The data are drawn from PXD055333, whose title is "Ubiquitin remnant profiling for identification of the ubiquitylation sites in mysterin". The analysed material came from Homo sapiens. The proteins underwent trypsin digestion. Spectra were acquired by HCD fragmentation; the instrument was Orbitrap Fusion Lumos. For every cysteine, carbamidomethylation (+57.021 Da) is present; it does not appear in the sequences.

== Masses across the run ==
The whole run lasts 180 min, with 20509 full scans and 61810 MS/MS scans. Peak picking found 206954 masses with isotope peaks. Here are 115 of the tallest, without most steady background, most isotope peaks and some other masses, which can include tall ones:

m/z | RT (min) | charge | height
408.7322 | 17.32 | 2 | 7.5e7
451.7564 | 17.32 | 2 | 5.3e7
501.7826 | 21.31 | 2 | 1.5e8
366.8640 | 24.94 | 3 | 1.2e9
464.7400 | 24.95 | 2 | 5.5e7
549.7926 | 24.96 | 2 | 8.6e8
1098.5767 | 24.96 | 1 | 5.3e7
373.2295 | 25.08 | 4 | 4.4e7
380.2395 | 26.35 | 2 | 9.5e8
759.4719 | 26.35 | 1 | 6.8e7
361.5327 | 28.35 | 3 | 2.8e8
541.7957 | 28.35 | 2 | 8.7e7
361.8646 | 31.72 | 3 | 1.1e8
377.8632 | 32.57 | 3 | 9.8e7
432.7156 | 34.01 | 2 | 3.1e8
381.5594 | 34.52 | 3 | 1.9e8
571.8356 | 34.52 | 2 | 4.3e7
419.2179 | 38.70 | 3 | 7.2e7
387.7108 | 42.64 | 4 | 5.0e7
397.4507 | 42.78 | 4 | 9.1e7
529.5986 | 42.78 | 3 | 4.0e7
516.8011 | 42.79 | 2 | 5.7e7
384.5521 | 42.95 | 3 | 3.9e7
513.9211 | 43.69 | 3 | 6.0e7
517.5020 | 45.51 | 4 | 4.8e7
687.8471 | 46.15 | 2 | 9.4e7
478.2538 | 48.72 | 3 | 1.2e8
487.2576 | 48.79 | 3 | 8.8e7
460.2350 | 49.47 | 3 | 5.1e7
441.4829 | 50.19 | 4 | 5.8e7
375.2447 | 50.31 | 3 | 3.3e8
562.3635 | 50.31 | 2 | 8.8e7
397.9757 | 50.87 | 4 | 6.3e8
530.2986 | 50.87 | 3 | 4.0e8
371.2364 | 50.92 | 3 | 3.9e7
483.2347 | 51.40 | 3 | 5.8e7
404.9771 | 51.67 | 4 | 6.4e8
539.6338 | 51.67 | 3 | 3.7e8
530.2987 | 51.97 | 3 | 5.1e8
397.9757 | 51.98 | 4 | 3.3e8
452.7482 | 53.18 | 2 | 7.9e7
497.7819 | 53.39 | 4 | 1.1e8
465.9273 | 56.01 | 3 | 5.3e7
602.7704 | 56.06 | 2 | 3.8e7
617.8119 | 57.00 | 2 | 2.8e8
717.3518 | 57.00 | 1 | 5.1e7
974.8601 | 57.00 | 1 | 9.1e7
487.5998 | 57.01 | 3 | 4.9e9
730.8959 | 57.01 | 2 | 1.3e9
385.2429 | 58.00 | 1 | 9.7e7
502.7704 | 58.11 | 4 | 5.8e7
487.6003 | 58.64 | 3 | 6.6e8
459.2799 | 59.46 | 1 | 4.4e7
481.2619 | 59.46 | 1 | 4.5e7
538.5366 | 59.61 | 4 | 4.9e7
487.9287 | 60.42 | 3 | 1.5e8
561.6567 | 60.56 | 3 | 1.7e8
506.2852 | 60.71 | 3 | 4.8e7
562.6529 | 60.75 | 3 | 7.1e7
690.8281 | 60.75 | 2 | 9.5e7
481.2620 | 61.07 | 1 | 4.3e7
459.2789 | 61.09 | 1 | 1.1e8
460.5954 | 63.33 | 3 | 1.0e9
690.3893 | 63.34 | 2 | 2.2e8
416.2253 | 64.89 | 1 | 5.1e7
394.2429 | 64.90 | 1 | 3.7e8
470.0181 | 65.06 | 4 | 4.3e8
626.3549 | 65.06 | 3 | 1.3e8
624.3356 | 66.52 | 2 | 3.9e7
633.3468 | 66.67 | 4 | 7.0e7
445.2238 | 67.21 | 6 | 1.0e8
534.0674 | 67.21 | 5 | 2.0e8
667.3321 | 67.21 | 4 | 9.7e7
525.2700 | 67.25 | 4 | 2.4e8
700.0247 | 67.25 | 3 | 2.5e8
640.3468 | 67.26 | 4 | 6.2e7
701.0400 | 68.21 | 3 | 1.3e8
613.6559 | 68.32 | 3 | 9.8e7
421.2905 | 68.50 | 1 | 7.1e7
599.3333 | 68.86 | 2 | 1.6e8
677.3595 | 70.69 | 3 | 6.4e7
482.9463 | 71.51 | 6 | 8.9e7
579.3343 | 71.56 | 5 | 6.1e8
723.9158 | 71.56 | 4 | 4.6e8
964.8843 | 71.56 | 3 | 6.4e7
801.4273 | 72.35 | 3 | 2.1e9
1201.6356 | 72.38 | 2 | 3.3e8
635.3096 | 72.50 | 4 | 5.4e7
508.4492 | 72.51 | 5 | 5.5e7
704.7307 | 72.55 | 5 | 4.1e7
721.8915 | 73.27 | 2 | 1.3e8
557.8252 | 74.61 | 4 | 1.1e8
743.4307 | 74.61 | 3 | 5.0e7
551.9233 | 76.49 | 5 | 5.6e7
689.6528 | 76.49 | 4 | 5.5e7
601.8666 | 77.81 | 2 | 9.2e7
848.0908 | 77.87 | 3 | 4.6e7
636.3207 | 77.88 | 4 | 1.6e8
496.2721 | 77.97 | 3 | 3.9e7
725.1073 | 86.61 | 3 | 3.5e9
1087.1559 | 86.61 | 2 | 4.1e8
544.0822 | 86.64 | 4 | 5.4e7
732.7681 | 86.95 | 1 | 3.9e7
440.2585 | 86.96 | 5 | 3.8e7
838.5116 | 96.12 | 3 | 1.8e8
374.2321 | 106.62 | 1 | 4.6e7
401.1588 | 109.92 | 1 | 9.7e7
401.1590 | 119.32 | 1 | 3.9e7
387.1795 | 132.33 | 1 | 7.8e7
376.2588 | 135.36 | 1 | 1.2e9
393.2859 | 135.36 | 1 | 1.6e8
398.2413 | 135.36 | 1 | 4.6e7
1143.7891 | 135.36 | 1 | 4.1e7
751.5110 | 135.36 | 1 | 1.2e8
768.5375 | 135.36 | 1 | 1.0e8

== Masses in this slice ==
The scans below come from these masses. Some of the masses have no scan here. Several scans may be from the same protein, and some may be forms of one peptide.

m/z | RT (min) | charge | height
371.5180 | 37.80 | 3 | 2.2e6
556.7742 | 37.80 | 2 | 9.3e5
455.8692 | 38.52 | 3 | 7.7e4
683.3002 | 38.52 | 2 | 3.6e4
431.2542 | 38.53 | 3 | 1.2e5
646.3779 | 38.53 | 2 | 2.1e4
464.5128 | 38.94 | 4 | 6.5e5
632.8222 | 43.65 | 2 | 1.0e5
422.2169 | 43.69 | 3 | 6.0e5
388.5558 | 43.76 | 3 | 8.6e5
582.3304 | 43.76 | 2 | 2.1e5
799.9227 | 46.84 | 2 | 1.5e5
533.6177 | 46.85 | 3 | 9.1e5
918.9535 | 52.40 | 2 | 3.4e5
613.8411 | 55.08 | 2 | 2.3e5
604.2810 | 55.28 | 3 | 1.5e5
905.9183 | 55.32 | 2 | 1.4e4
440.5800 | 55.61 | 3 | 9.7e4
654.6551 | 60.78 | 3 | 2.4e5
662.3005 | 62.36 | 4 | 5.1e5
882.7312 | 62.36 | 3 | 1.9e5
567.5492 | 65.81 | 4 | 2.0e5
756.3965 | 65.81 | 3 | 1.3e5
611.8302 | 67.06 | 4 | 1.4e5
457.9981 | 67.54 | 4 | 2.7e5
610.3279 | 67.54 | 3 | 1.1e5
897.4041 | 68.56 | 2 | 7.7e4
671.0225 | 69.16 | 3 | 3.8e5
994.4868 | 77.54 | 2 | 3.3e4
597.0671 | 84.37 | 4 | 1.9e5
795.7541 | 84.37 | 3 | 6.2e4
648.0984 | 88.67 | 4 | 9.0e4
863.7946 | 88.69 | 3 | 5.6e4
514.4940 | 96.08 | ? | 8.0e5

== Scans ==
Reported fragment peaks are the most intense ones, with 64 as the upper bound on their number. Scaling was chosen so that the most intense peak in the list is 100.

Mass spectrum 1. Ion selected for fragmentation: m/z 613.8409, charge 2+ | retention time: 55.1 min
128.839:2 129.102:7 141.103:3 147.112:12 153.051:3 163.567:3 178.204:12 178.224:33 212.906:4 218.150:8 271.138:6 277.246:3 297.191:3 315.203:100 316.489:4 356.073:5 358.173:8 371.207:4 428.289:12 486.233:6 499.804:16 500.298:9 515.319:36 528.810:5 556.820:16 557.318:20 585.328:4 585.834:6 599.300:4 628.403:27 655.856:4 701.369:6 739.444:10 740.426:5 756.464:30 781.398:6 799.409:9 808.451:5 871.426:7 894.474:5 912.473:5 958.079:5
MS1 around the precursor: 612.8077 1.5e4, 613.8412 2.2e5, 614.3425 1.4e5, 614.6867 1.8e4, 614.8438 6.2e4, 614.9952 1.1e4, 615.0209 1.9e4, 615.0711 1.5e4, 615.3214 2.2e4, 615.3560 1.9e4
Putative peptide: (+42.01)-ADK(+114.04)QISLPAK, 0.99
Peak identities: 147.112 = y_1+ | 218.150 = y_2+ | 315.203 = y_3+ | 428.289 = y_4+ | 515.319 = y_5+ | 628.403 = y_6+ | 756.464 = y_7+ | 499.804 = y_8++ | 557.318 = y_9++ | 912.473 = b_7+ | 129.102 = y_1-H2O+ | 297.191 = y_3-H2O+ | 894.474 = b_7-H2O+ | 358.173 = DK(+114.04) internal | 371.207 = K(+114.04)Q internal | 486.233 = DK(+114.04)Q internal

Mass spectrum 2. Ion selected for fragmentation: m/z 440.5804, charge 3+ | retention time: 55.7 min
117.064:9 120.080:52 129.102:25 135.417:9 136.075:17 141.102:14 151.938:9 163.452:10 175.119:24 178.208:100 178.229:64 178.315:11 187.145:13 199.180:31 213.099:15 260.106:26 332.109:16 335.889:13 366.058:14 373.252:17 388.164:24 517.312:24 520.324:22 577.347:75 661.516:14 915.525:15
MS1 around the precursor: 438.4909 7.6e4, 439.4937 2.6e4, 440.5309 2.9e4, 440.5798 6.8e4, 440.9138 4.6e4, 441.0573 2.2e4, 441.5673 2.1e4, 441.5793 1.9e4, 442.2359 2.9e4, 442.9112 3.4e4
Putative peptide: MQQLK(+114.04)GFVVR, 0.99
Peak identities: 175.119 = y_1+ | 373.252 = y_3+ | 520.324 = y_4+ | 577.347 = y_5+ | 260.106 = b_2+ | 388.164 = b_3+ | 120.080 = imm(F)

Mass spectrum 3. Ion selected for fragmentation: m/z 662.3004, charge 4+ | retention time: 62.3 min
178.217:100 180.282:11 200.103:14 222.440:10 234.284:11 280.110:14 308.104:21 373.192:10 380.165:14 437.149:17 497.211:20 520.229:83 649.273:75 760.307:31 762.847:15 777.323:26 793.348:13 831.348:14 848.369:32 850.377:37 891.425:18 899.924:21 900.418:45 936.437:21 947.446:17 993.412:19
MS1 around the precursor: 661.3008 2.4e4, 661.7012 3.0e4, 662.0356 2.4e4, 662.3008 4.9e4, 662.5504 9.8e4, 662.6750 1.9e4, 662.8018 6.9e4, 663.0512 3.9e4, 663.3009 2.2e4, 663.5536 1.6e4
Putative peptide: CFEK(+114.04)NEAIQAAHDAVAQEGQCR, 0.90
Peak identities: 520.229 = y_4+ | 649.273 = y_5+ | 777.323 = y_6+ | 848.369 = y_7+ | 947.446 = y_8+ | 308.104 = b_2+ | 437.149 = b_3+ | 993.412 = b_7+ | 497.211 = b_7++ | 850.377 = b_14++ | 899.924 = b_15++ | 760.307 = y_6-NH3+ | 380.165 = y_6-H2O++ | 831.348 = y_7-NH3+ | 280.110 = a_2+ | 200.103 = QA internal | 900.418 = b_15++ iso1

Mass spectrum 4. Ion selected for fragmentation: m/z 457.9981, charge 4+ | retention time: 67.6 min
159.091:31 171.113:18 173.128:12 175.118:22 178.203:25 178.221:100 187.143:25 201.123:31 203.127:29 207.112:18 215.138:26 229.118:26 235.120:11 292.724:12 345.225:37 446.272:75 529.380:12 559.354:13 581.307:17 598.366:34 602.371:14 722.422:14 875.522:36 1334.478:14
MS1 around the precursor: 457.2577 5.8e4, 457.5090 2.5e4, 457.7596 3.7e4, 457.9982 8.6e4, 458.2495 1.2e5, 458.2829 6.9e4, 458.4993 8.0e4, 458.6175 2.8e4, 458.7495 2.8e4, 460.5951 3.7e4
Putative peptide: VEAK(+114.04)LEHWYITGLR, 0.90
Peak identities: 175.118 = y_1+ | 345.225 = y_3+ | 446.272 = y_4+ | 559.354 = y_5+ | 722.422 = y_6+ | 229.118 = b_2+ | 201.123 = a_2+ | 159.091 = imm(W)

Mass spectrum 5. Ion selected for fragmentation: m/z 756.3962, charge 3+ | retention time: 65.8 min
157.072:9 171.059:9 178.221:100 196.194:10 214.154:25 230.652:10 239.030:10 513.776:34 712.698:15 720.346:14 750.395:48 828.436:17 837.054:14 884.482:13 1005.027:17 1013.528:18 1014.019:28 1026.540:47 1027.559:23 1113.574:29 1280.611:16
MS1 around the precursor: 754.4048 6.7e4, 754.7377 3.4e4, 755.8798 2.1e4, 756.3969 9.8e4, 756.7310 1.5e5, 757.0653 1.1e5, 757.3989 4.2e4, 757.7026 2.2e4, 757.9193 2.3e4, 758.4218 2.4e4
Putative peptide: QIEELKGQEVSPK(+114.04)VYFMK, 0.50; or QIEELKGQEVSPKVYFMK(+114.04), 0.05
These differ only in where the modification sits.
Peak identities for the first candidate: 1026.540 = y_7+ | 513.776 = y_7++ | 1113.574 = y_8+ | 884.482 = y_14++ | 1013.528 = y_16++ | 214.154 = a_2+ | 750.395 = prec-H2O+++

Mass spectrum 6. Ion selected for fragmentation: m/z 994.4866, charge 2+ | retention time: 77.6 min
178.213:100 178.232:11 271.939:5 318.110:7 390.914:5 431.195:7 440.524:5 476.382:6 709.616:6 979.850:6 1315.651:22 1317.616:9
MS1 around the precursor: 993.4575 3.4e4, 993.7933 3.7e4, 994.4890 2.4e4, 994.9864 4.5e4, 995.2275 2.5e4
Putative peptide: (+42.01)-M(+15.99)QLK(+114.04)PMEINPEMLNK, 0.60
Peak identities: 1315.651 = y_11+ | 318.110 = b_2+ | 431.195 = b_3+

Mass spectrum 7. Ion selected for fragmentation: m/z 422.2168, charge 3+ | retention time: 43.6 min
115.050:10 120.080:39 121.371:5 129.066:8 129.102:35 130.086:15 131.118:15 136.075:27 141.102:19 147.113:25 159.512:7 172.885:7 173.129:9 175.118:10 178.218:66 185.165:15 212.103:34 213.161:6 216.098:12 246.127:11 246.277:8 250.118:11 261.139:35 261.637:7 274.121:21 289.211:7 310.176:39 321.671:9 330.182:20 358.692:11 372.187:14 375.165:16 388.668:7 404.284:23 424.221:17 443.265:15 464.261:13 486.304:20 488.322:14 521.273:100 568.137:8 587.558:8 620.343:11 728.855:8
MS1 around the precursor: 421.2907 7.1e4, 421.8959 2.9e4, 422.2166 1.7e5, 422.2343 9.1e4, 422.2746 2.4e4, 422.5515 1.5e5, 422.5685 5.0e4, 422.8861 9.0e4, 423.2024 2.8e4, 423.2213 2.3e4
Putative peptide: LCK(+114.04)EVPNYK, 0.99
Peak identities: 147.113 = y_1+ | 310.176 = y_2+ | 424.221 = y_3+ | 521.273 = y_4+ | 261.139 = y_4++ | 620.343 = y_5+ | 274.121 = b_2+ | 129.102 = y_1-H2O+ | 130.086 = y_1-NH3+ | 250.118 = b_3-NH3++ | 246.127 = a_2+ | 375.165 = PNY internal | 136.075 = imm(Y)

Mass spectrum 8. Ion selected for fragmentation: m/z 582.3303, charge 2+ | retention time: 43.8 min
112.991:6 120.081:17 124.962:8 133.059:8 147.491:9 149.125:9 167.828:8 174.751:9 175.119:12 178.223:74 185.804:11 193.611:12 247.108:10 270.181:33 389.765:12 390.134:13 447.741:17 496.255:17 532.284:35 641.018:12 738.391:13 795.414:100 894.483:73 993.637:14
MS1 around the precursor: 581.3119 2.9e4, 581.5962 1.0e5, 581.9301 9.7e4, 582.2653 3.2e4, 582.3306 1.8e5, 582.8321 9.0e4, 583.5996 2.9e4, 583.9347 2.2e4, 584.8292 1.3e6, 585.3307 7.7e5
Putative peptide: VGIVGK(+114.04)YGTR, 0.99
Peak identities: 175.119 = y_1+ | 496.255 = y_4+ | 738.391 = y_5+ | 795.414 = y_6+ | 894.483 = y_7+ | 447.741 = y_7++ | 270.181 = b_3+

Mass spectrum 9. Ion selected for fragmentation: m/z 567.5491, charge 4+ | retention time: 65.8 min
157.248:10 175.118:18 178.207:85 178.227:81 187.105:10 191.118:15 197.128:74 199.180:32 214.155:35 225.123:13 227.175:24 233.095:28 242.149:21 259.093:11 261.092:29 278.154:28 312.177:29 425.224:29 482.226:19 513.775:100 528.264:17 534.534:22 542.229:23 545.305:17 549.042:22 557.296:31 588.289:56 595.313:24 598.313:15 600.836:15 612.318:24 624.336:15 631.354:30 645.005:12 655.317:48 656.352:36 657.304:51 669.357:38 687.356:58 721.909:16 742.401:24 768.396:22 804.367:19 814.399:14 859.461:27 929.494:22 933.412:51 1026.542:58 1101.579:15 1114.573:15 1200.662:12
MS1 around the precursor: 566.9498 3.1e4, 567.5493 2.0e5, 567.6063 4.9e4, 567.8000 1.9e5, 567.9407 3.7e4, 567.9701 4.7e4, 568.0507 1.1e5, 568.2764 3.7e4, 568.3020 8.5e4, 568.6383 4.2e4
Putative peptide: QIEELKGQEVSPK(+114.04)VYFMK, 0.99
Peak identities: 278.154 = y_2+ | 425.224 = y_3+ | 588.289 = y_4+ | 687.356 = y_5+ | 929.494 = y_6+ | 1026.542 = y_7+ | 513.775 = y_7++ | 557.296 = y_8++ | 242.149 = b_2+ | 528.264 = b_9++ | 598.313 = y_9-NH3++ | 225.123 = b_2-NH3+ | 482.226 = b_4-H2O+ | 595.313 = b_5-H2O+ | 612.318 = b_11-H2O++ | 214.155 = a_2+

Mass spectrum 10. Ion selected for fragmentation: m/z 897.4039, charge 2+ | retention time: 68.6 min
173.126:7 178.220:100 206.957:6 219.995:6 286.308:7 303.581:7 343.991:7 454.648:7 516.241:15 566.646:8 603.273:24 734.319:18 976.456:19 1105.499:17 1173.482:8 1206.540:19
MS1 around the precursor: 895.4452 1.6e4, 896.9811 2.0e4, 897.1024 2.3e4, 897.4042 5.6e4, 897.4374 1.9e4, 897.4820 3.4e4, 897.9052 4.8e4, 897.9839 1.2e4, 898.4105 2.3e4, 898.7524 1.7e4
Putative peptide: (-17.03)-QFLSETEK(+114.04)MSPEDR, 0.90
Peak identities: 516.241 = y_4+ | 603.273 = y_5+ | 734.319 = y_6+ | 976.456 = y_7+ | 1105.499 = y_8+ | 1206.540 = y_9+

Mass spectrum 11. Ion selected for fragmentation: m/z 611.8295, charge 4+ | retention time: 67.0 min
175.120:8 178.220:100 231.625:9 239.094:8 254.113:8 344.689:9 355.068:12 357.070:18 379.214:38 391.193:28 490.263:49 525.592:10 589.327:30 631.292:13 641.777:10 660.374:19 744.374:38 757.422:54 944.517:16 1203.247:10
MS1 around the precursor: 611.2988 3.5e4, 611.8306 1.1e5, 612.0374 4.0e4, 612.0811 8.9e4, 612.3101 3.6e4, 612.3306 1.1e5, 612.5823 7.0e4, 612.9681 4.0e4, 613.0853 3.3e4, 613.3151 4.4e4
Putative peptide: LCK(+114.04)EVPNYK(+114.04)LITPAVVSER, 0.30
Peak identities: 175.120 = y_1+ | 391.193 = y_3+ | 490.263 = y_4+ | 589.327 = y_5+ | 660.374 = y_6+ | 757.422 = y_7+ | 379.214 = y_7++ | 744.374 = b_5+ | 631.292 = CK(+114.04)EV internal

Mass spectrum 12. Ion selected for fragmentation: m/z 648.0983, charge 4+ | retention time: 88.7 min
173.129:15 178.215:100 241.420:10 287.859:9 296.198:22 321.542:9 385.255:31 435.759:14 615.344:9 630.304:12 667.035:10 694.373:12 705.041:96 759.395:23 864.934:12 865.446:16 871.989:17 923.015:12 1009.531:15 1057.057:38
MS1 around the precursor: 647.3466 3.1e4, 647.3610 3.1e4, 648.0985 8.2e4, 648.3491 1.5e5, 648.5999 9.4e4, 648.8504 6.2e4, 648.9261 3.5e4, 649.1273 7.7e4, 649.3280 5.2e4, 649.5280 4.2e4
Putative peptide: LSLYPGDTIK(+114.04)ASMLDITRDPLR, 0.90
Peak identities: 385.255 = y_3+ | 435.759 = y_7++ | 615.344 = y_10++ | 694.373 = y_12++ | 871.989 = y_14++ | 1057.057 = y_18++ | 705.041 = y_18+++ | 759.395 = y_19+++ | 296.198 = b_3-H2O+ | 173.129 = a_2+

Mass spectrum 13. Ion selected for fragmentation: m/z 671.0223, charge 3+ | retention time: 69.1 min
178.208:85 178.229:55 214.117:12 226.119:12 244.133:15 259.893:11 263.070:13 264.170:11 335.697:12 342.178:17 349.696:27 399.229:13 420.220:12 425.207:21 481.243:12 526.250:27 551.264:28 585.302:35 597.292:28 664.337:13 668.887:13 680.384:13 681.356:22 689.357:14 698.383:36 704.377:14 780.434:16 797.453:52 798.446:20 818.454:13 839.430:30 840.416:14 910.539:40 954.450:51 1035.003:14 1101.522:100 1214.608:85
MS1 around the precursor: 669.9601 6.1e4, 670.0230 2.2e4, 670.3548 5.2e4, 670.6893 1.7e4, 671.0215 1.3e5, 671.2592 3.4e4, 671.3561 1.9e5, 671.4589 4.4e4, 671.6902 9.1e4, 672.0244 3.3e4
Putative peptide: DKLNNLVLFDK(+114.04)ATYDK, 0.99
Peak identities: 425.207 = y_3+ | 526.250 = y_4+ | 597.292 = y_5+ | 839.430 = y_6+ | 420.220 = y_6++ | 954.450 = y_7+ | 1101.522 = y_8+ | 551.264 = y_8++ | 1214.608 = y_9+ | 244.133 = b_2+ | 585.302 = b_5+ | 698.383 = b_6+ | 349.696 = b_6++ | 797.453 = b_7+ | 399.229 = b_7++ | 910.539 = b_8+ | 226.119 = b_2-H2O+ | 680.384 = b_6-H2O+ | 681.356 = b_6-NH3+ | 780.434 = b_7-NH3+ | 342.178 = LNN internal

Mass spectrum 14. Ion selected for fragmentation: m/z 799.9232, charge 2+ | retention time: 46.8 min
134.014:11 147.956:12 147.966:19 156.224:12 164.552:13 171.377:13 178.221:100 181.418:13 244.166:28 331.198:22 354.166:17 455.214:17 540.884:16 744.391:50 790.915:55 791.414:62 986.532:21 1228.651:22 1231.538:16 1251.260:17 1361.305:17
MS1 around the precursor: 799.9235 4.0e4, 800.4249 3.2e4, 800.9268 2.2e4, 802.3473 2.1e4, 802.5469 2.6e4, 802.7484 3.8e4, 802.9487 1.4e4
Putative peptide: QIEELK(+114.04)GQEVSPK, 0.90
Peak identities: 244.166 = y_2+ | 331.198 = y_3+ | 744.391 = y_7+ | 986.532 = y_8+ | 1228.651 = y_10+ | 354.166 = b_3-NH3+ | 790.915 = prec-H2O++ | 791.414 = prec-NH3++

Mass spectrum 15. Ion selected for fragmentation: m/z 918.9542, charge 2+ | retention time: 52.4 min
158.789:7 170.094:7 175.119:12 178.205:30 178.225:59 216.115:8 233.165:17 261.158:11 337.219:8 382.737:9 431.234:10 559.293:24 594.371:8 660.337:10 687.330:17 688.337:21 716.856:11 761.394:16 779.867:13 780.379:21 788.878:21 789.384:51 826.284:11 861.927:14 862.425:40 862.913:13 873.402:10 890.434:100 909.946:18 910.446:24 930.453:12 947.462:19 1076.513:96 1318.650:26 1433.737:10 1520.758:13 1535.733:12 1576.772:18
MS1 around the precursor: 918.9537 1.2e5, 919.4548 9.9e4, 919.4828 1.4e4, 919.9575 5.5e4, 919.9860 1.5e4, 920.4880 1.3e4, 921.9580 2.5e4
Putative peptide: IFGSNK(+114.04)WTTEQQQR, 0.99
Peak identities: 175.119 = y_1+ | 431.234 = y_3+ | 559.293 = y_4+ | 688.337 = y_5+ | 789.384 = y_6+ | 890.434 = y_7+ | 1076.513 = y_8+ | 1318.650 = y_9+ | 716.856 = y_10++ | 788.878 = y_12++ | 261.158 = b_2+ | 761.394 = b_6+ | 947.462 = b_7+ | 873.402 = y_7-NH3+ | 779.867 = y_12-H2O++ | 930.453 = b_7-NH3+ | 233.165 = a_2+ | 909.946 = prec-H2O++ | 910.446 = prec-NH3++

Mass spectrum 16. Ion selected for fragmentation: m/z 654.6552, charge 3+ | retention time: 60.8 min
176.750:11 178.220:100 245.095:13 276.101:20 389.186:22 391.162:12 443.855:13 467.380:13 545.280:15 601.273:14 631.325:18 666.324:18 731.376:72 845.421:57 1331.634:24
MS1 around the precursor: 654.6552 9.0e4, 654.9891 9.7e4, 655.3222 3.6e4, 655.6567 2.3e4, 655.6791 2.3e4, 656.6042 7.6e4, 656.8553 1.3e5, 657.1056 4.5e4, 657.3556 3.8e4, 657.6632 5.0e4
Putative peptide: M(+15.99)QLK(+114.04)PM(+15.99)EINPEMLNK, 0.90
Peak identities: 731.376 = y_6+ | 845.421 = y_7+ | 1331.634 = y_11+ | 666.324 = y_11++ | 276.101 = b_2+ | 389.186 = b_3+ | 631.325 = b_4+ | 245.095 = PM(+15.99) internal

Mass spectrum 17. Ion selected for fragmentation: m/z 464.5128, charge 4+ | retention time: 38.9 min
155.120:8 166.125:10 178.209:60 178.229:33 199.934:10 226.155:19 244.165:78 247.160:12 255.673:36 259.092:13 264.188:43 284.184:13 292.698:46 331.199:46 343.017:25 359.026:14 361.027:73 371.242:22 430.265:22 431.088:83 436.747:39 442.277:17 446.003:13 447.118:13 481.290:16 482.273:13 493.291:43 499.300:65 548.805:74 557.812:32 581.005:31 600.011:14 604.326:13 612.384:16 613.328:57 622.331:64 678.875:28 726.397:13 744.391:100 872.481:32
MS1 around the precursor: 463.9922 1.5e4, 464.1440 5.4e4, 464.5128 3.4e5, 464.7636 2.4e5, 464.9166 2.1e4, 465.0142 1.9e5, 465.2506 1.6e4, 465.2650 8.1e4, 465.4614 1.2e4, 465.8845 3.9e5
Against scan 14, the neutral mass is about 256.19 Da heavier. Shared peaks include that scan's y_2+, y_3+ and y_7+.
Putative peptide: K(+114.04)KQIEELKGQEVSPK, 0.80; or KK(+114.04)QIEELKGQEVSPK, 0.20
These differ only in where the modification sits.
Peak identities for the first candidate: 244.165 = y_2+ | 331.199 = y_3+ | 430.265 = y_4+ | 744.391 = y_7+ | 872.481 = y_8+ | 436.747 = y_8++ | 493.291 = y_9++ | 557.812 = y_10++ | 622.331 = y_11++ | 678.875 = y_12++ | 371.242 = b_2+ | 499.300 = b_3+ | 612.384 = b_4+ | 226.155 = y_2-H2O+ | 548.805 = y_10-H2O++ | 613.328 = y_11-H2O++ | 481.290 = b_3-H2O+ | 482.273 = b_3-NH3+ | 259.092 = EE internal

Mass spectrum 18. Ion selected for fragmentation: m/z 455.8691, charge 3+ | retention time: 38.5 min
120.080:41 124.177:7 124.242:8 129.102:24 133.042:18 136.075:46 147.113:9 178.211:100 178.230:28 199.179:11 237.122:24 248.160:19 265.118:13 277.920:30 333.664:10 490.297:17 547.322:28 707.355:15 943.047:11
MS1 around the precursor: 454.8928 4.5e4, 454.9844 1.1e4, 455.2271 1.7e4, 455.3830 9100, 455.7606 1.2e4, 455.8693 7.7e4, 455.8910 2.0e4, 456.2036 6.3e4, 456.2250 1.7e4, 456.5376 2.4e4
Putative peptide: YTCSFCGK(+114.04)TK, 0.99
Peak identities: 147.113 = y_1+ | 248.160 = y_2+ | 490.297 = y_3+ | 547.322 = y_4+ | 707.355 = y_5+ | 265.118 = b_2+ | 129.102 = y_1-H2O+ | 237.122 = a_2+ | 120.080 = imm(F) | 133.042 = imm(C(cam)) | 136.075 = imm(Y)

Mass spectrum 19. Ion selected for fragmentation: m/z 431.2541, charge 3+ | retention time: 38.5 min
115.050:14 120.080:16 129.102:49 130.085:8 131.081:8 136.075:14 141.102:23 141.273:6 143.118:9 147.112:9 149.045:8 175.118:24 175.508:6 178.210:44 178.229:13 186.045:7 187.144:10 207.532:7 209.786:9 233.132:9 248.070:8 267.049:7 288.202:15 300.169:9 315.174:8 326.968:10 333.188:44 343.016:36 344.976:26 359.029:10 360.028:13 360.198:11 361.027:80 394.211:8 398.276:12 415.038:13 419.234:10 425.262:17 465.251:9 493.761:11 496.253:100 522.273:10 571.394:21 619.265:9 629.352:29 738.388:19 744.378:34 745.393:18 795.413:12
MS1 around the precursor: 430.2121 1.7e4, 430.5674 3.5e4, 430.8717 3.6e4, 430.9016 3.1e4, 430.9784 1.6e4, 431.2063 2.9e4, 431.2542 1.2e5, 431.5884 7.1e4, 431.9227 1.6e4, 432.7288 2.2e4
Compared with scan 8, this peptide measures about 128.09 Da heavier. Shared peaks include that scan's y_1+, y_4+, y_5+ and y_6+. Moved by the same mass: scan 8's b_3+ to 398.276 (b_4+ here).
Putative peptide: KVGIVGK(+114.04)YGTR, 0.99
Peak identities: 175.118 = y_1+ | 333.188 = y_3+ | 496.253 = y_4+ | 738.388 = y_5+ | 795.413 = y_6+ | 398.276 = b_4+ | 315.174 = y_3-H2O+ | 136.075 = imm(Y)

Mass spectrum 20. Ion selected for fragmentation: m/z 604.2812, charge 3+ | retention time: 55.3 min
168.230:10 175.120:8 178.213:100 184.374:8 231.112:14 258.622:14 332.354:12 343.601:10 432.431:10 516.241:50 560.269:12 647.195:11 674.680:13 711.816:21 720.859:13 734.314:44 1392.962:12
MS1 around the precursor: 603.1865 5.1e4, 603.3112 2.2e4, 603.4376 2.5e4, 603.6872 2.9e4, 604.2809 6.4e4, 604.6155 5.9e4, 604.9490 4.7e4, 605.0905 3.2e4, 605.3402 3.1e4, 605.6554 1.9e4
Putative peptide: QFLSETEK(+114.04)MSPEDR, 0.90
Peak identities: 175.120 = y_1+ | 516.241 = y_4+ | 258.622 = y_4++ | 734.314 = y_6+ | 711.816 = y_11++

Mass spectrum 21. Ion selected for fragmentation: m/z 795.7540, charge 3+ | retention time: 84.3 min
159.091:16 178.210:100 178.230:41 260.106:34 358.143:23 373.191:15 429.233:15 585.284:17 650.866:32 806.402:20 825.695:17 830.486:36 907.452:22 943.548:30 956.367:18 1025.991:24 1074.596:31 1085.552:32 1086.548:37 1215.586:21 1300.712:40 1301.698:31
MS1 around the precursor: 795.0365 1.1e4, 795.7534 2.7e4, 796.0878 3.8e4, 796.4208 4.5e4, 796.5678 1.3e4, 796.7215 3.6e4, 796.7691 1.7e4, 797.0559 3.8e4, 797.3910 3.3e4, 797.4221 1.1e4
Putative peptide: MQLKPMEINPEMLNK(+114.04)VLSR, 0.90
Peak identities: 830.486 = y_6+ | 1074.596 = y_8+ | 1300.712 = y_10+ | 650.866 = y_10++ | 260.106 = b_2+ | 373.191 = b_3+ | 1085.552 = b_9+ | 358.143 = PME internal | 1086.548 = b_9+ iso1

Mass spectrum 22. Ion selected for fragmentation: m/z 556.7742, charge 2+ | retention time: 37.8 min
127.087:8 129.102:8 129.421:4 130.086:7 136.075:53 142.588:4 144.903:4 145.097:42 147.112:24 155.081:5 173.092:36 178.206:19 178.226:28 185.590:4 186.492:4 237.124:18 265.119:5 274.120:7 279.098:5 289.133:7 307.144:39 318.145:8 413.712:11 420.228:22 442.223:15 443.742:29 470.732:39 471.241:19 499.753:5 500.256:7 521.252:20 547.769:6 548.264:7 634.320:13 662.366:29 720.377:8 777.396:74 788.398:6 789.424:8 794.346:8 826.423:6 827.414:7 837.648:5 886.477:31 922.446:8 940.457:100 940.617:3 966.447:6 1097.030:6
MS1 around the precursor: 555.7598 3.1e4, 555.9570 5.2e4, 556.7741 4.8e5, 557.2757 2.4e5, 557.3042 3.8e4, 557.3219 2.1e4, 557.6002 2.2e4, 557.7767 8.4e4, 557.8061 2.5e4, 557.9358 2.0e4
Putative peptide: ATYDK(+114.04)LCK, 0.99
Peak identities: 147.112 = y_1+ | 307.144 = y_2+ | 420.228 = y_3+ | 662.366 = y_4+ | 777.396 = y_5+ | 940.457 = y_6+ | 470.732 = y_6++ | 521.252 = y_7++ | 173.092 = b_2+ | 966.447 = b_7+ | 129.102 = y_1-H2O+ | 130.086 = y_1-NH3+ | 289.133 = y_2-H2O+ | 922.446 = y_6-H2O+ | 155.081 = b_2-H2O+ | 318.145 = b_3-H2O+ | 788.398 = b_6-H2O+ | 145.097 = a_2+ | 547.769 = prec-H2O++ | 548.264 = prec-NH3++ | 237.124 = TY-CO internal | 265.119 = TY internal | 274.120 = LC internal | 279.098 = YD internal | 634.320 = YDK(+114.04)L internal | 136.075 = imm(Y)

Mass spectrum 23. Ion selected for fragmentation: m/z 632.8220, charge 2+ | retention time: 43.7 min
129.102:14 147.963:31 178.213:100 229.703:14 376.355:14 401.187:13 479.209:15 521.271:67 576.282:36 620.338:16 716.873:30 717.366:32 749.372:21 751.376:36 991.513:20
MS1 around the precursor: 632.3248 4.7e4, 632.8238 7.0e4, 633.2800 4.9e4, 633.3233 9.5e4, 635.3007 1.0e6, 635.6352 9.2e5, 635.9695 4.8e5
Putative peptide: LCK(+114.04)EVPNYK, 0.99
Peak identities: 521.271 = y_4+ | 620.338 = y_5+ | 749.372 = y_6+ | 991.513 = y_7+ | 576.282 = y_8++ | 129.102 = y_1-H2O+

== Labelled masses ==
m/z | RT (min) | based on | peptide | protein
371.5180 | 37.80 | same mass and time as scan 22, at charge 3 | ATYDK(+114.04)LCK | RPS25
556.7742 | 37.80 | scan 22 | ATYDK(+114.04)LCK | RPS25
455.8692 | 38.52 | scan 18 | YTCSFCGK(+114.04)TK | RPL37A (or a close relative)
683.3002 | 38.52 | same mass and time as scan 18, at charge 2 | YTCSFCGK(+114.04)TK | RPL37A (or a close relative)
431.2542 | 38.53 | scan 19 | KVGIVGK(+114.04)YGTR | RPL37A
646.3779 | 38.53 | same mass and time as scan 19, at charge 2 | KVGIVGK(+114.04)YGTR | RPL37A
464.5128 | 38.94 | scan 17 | K(+114.04)KQIEELKGQEVSPK (site uncertain) | UCHL1
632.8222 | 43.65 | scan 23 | LCK(+114.04)EVPNYK | RPS25
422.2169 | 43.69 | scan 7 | LCK(+114.04)EVPNYK | RPS25
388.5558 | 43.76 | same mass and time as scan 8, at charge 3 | VGIVGK(+114.04)YGTR | RPL37A
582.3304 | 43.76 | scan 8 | VGIVGK(+114.04)YGTR | RPL37A
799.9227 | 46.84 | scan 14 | QIEELK(+114.04)GQEVSPK | UCHL1
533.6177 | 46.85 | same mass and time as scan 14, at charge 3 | QIEELK(+114.04)GQEVSPK | UCHL1
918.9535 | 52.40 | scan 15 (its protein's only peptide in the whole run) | IFGSNK(+114.04)WTTEQQQR | ARL6IP1 (rests on one peptide)
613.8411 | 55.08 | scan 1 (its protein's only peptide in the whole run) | (+42.01)-ADK(+114.04)QISLPAK | SLC25A22 (rests on one peptide)
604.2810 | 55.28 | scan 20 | QFLSETEK(+114.04)MSPEDR | UCHL1
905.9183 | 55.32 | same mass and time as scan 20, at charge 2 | QFLSETEK(+114.04)MSPEDR | UCHL1
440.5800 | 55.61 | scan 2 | MQQLK(+114.04)GFVVR | PTPN13
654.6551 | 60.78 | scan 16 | M(+15.99)QLK(+114.04)PM(+15.99)EINPEMLNK | UCHL1
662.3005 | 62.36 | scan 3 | CFEK(+114.04)NEAIQAAHDAVAQEGQCR | UCHL1
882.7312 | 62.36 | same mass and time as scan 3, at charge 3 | CFEK(+114.04)NEAIQAAHDAVAQEGQCR | UCHL1
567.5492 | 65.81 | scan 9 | QIEELKGQEVSPK(+114.04)VYFMK | UCHL1
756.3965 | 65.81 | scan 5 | QIEELKGQEVSPK(+114.04)VYFMK (uncertain) | UCHL1, if the peptide is right
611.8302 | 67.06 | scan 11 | LCK(+114.04)EVPNYK(+114.04)LITPAVVSER (only a guess) | RPS25, if the peptide is right
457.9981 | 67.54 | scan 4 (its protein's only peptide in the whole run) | VEAK(+114.04)LEHWYITGLR | VPS13C (rests on one peptide)
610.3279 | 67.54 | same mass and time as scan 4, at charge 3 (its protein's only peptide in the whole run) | VEAK(+114.04)LEHWYITGLR | VPS13C (rests on one peptide)
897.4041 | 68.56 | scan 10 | (-17.03)-QFLSETEK(+114.04)MSPEDR | UCHL1
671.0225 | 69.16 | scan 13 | DKLNNLVLFDK(+114.04)ATYDK | RPS25
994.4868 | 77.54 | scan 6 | (+42.01)-M(+15.99)QLK(+114.04)PMEINPEMLNK (uncertain) | UCHL1, if the peptide is right
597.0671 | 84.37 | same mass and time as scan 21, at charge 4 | MQLKPMEINPEMLNK(+114.04)VLSR | UCHL1
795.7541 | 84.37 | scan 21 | MQLKPMEINPEMLNK(+114.04)VLSR | UCHL1
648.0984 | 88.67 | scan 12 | LSLYPGDTIK(+114.04)ASMLDITRDPLR | PTPN13
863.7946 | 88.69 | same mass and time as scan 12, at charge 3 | LSLYPGDTIK(+114.04)ASMLDITRDPLR | PTPN13
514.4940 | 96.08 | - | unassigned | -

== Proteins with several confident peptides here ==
- Scans 2 and 12: 2 peptides of Tyrosine-protein phosphatase non-receptor type 13 (PTPN13, Q12923). These scans cover residues 501-522 and 2344-2353 of its 2485 residues.
- Scans 3, 9, 10, 14, 16, 17, 20 and 21: 7 peptides of Ubiquitin carboxyl-terminal hydrolase isozyme L1 (UCHL1, P09936). These scans cover residues 1-19, 64-83, 116-129 and 132-153 of its 223 residues. Scans 5 and 6 may belong here too.
- Scans 7, 13, 22 and 23: 3 peptides of Small ribosomal subunit protein eS25 (RPS25, P62851). These scans cover residues 42-66 of its 125 residues. Scan 11 may belong here too.
- Scans 8, 18 and 19: 3 peptides of Large ribosomal subunit protein eL43 (RPL37A, P61513). These scans cover residues 7-17 and 37-46 of its 92 residues. 1 of the peptides could also come from a close relative.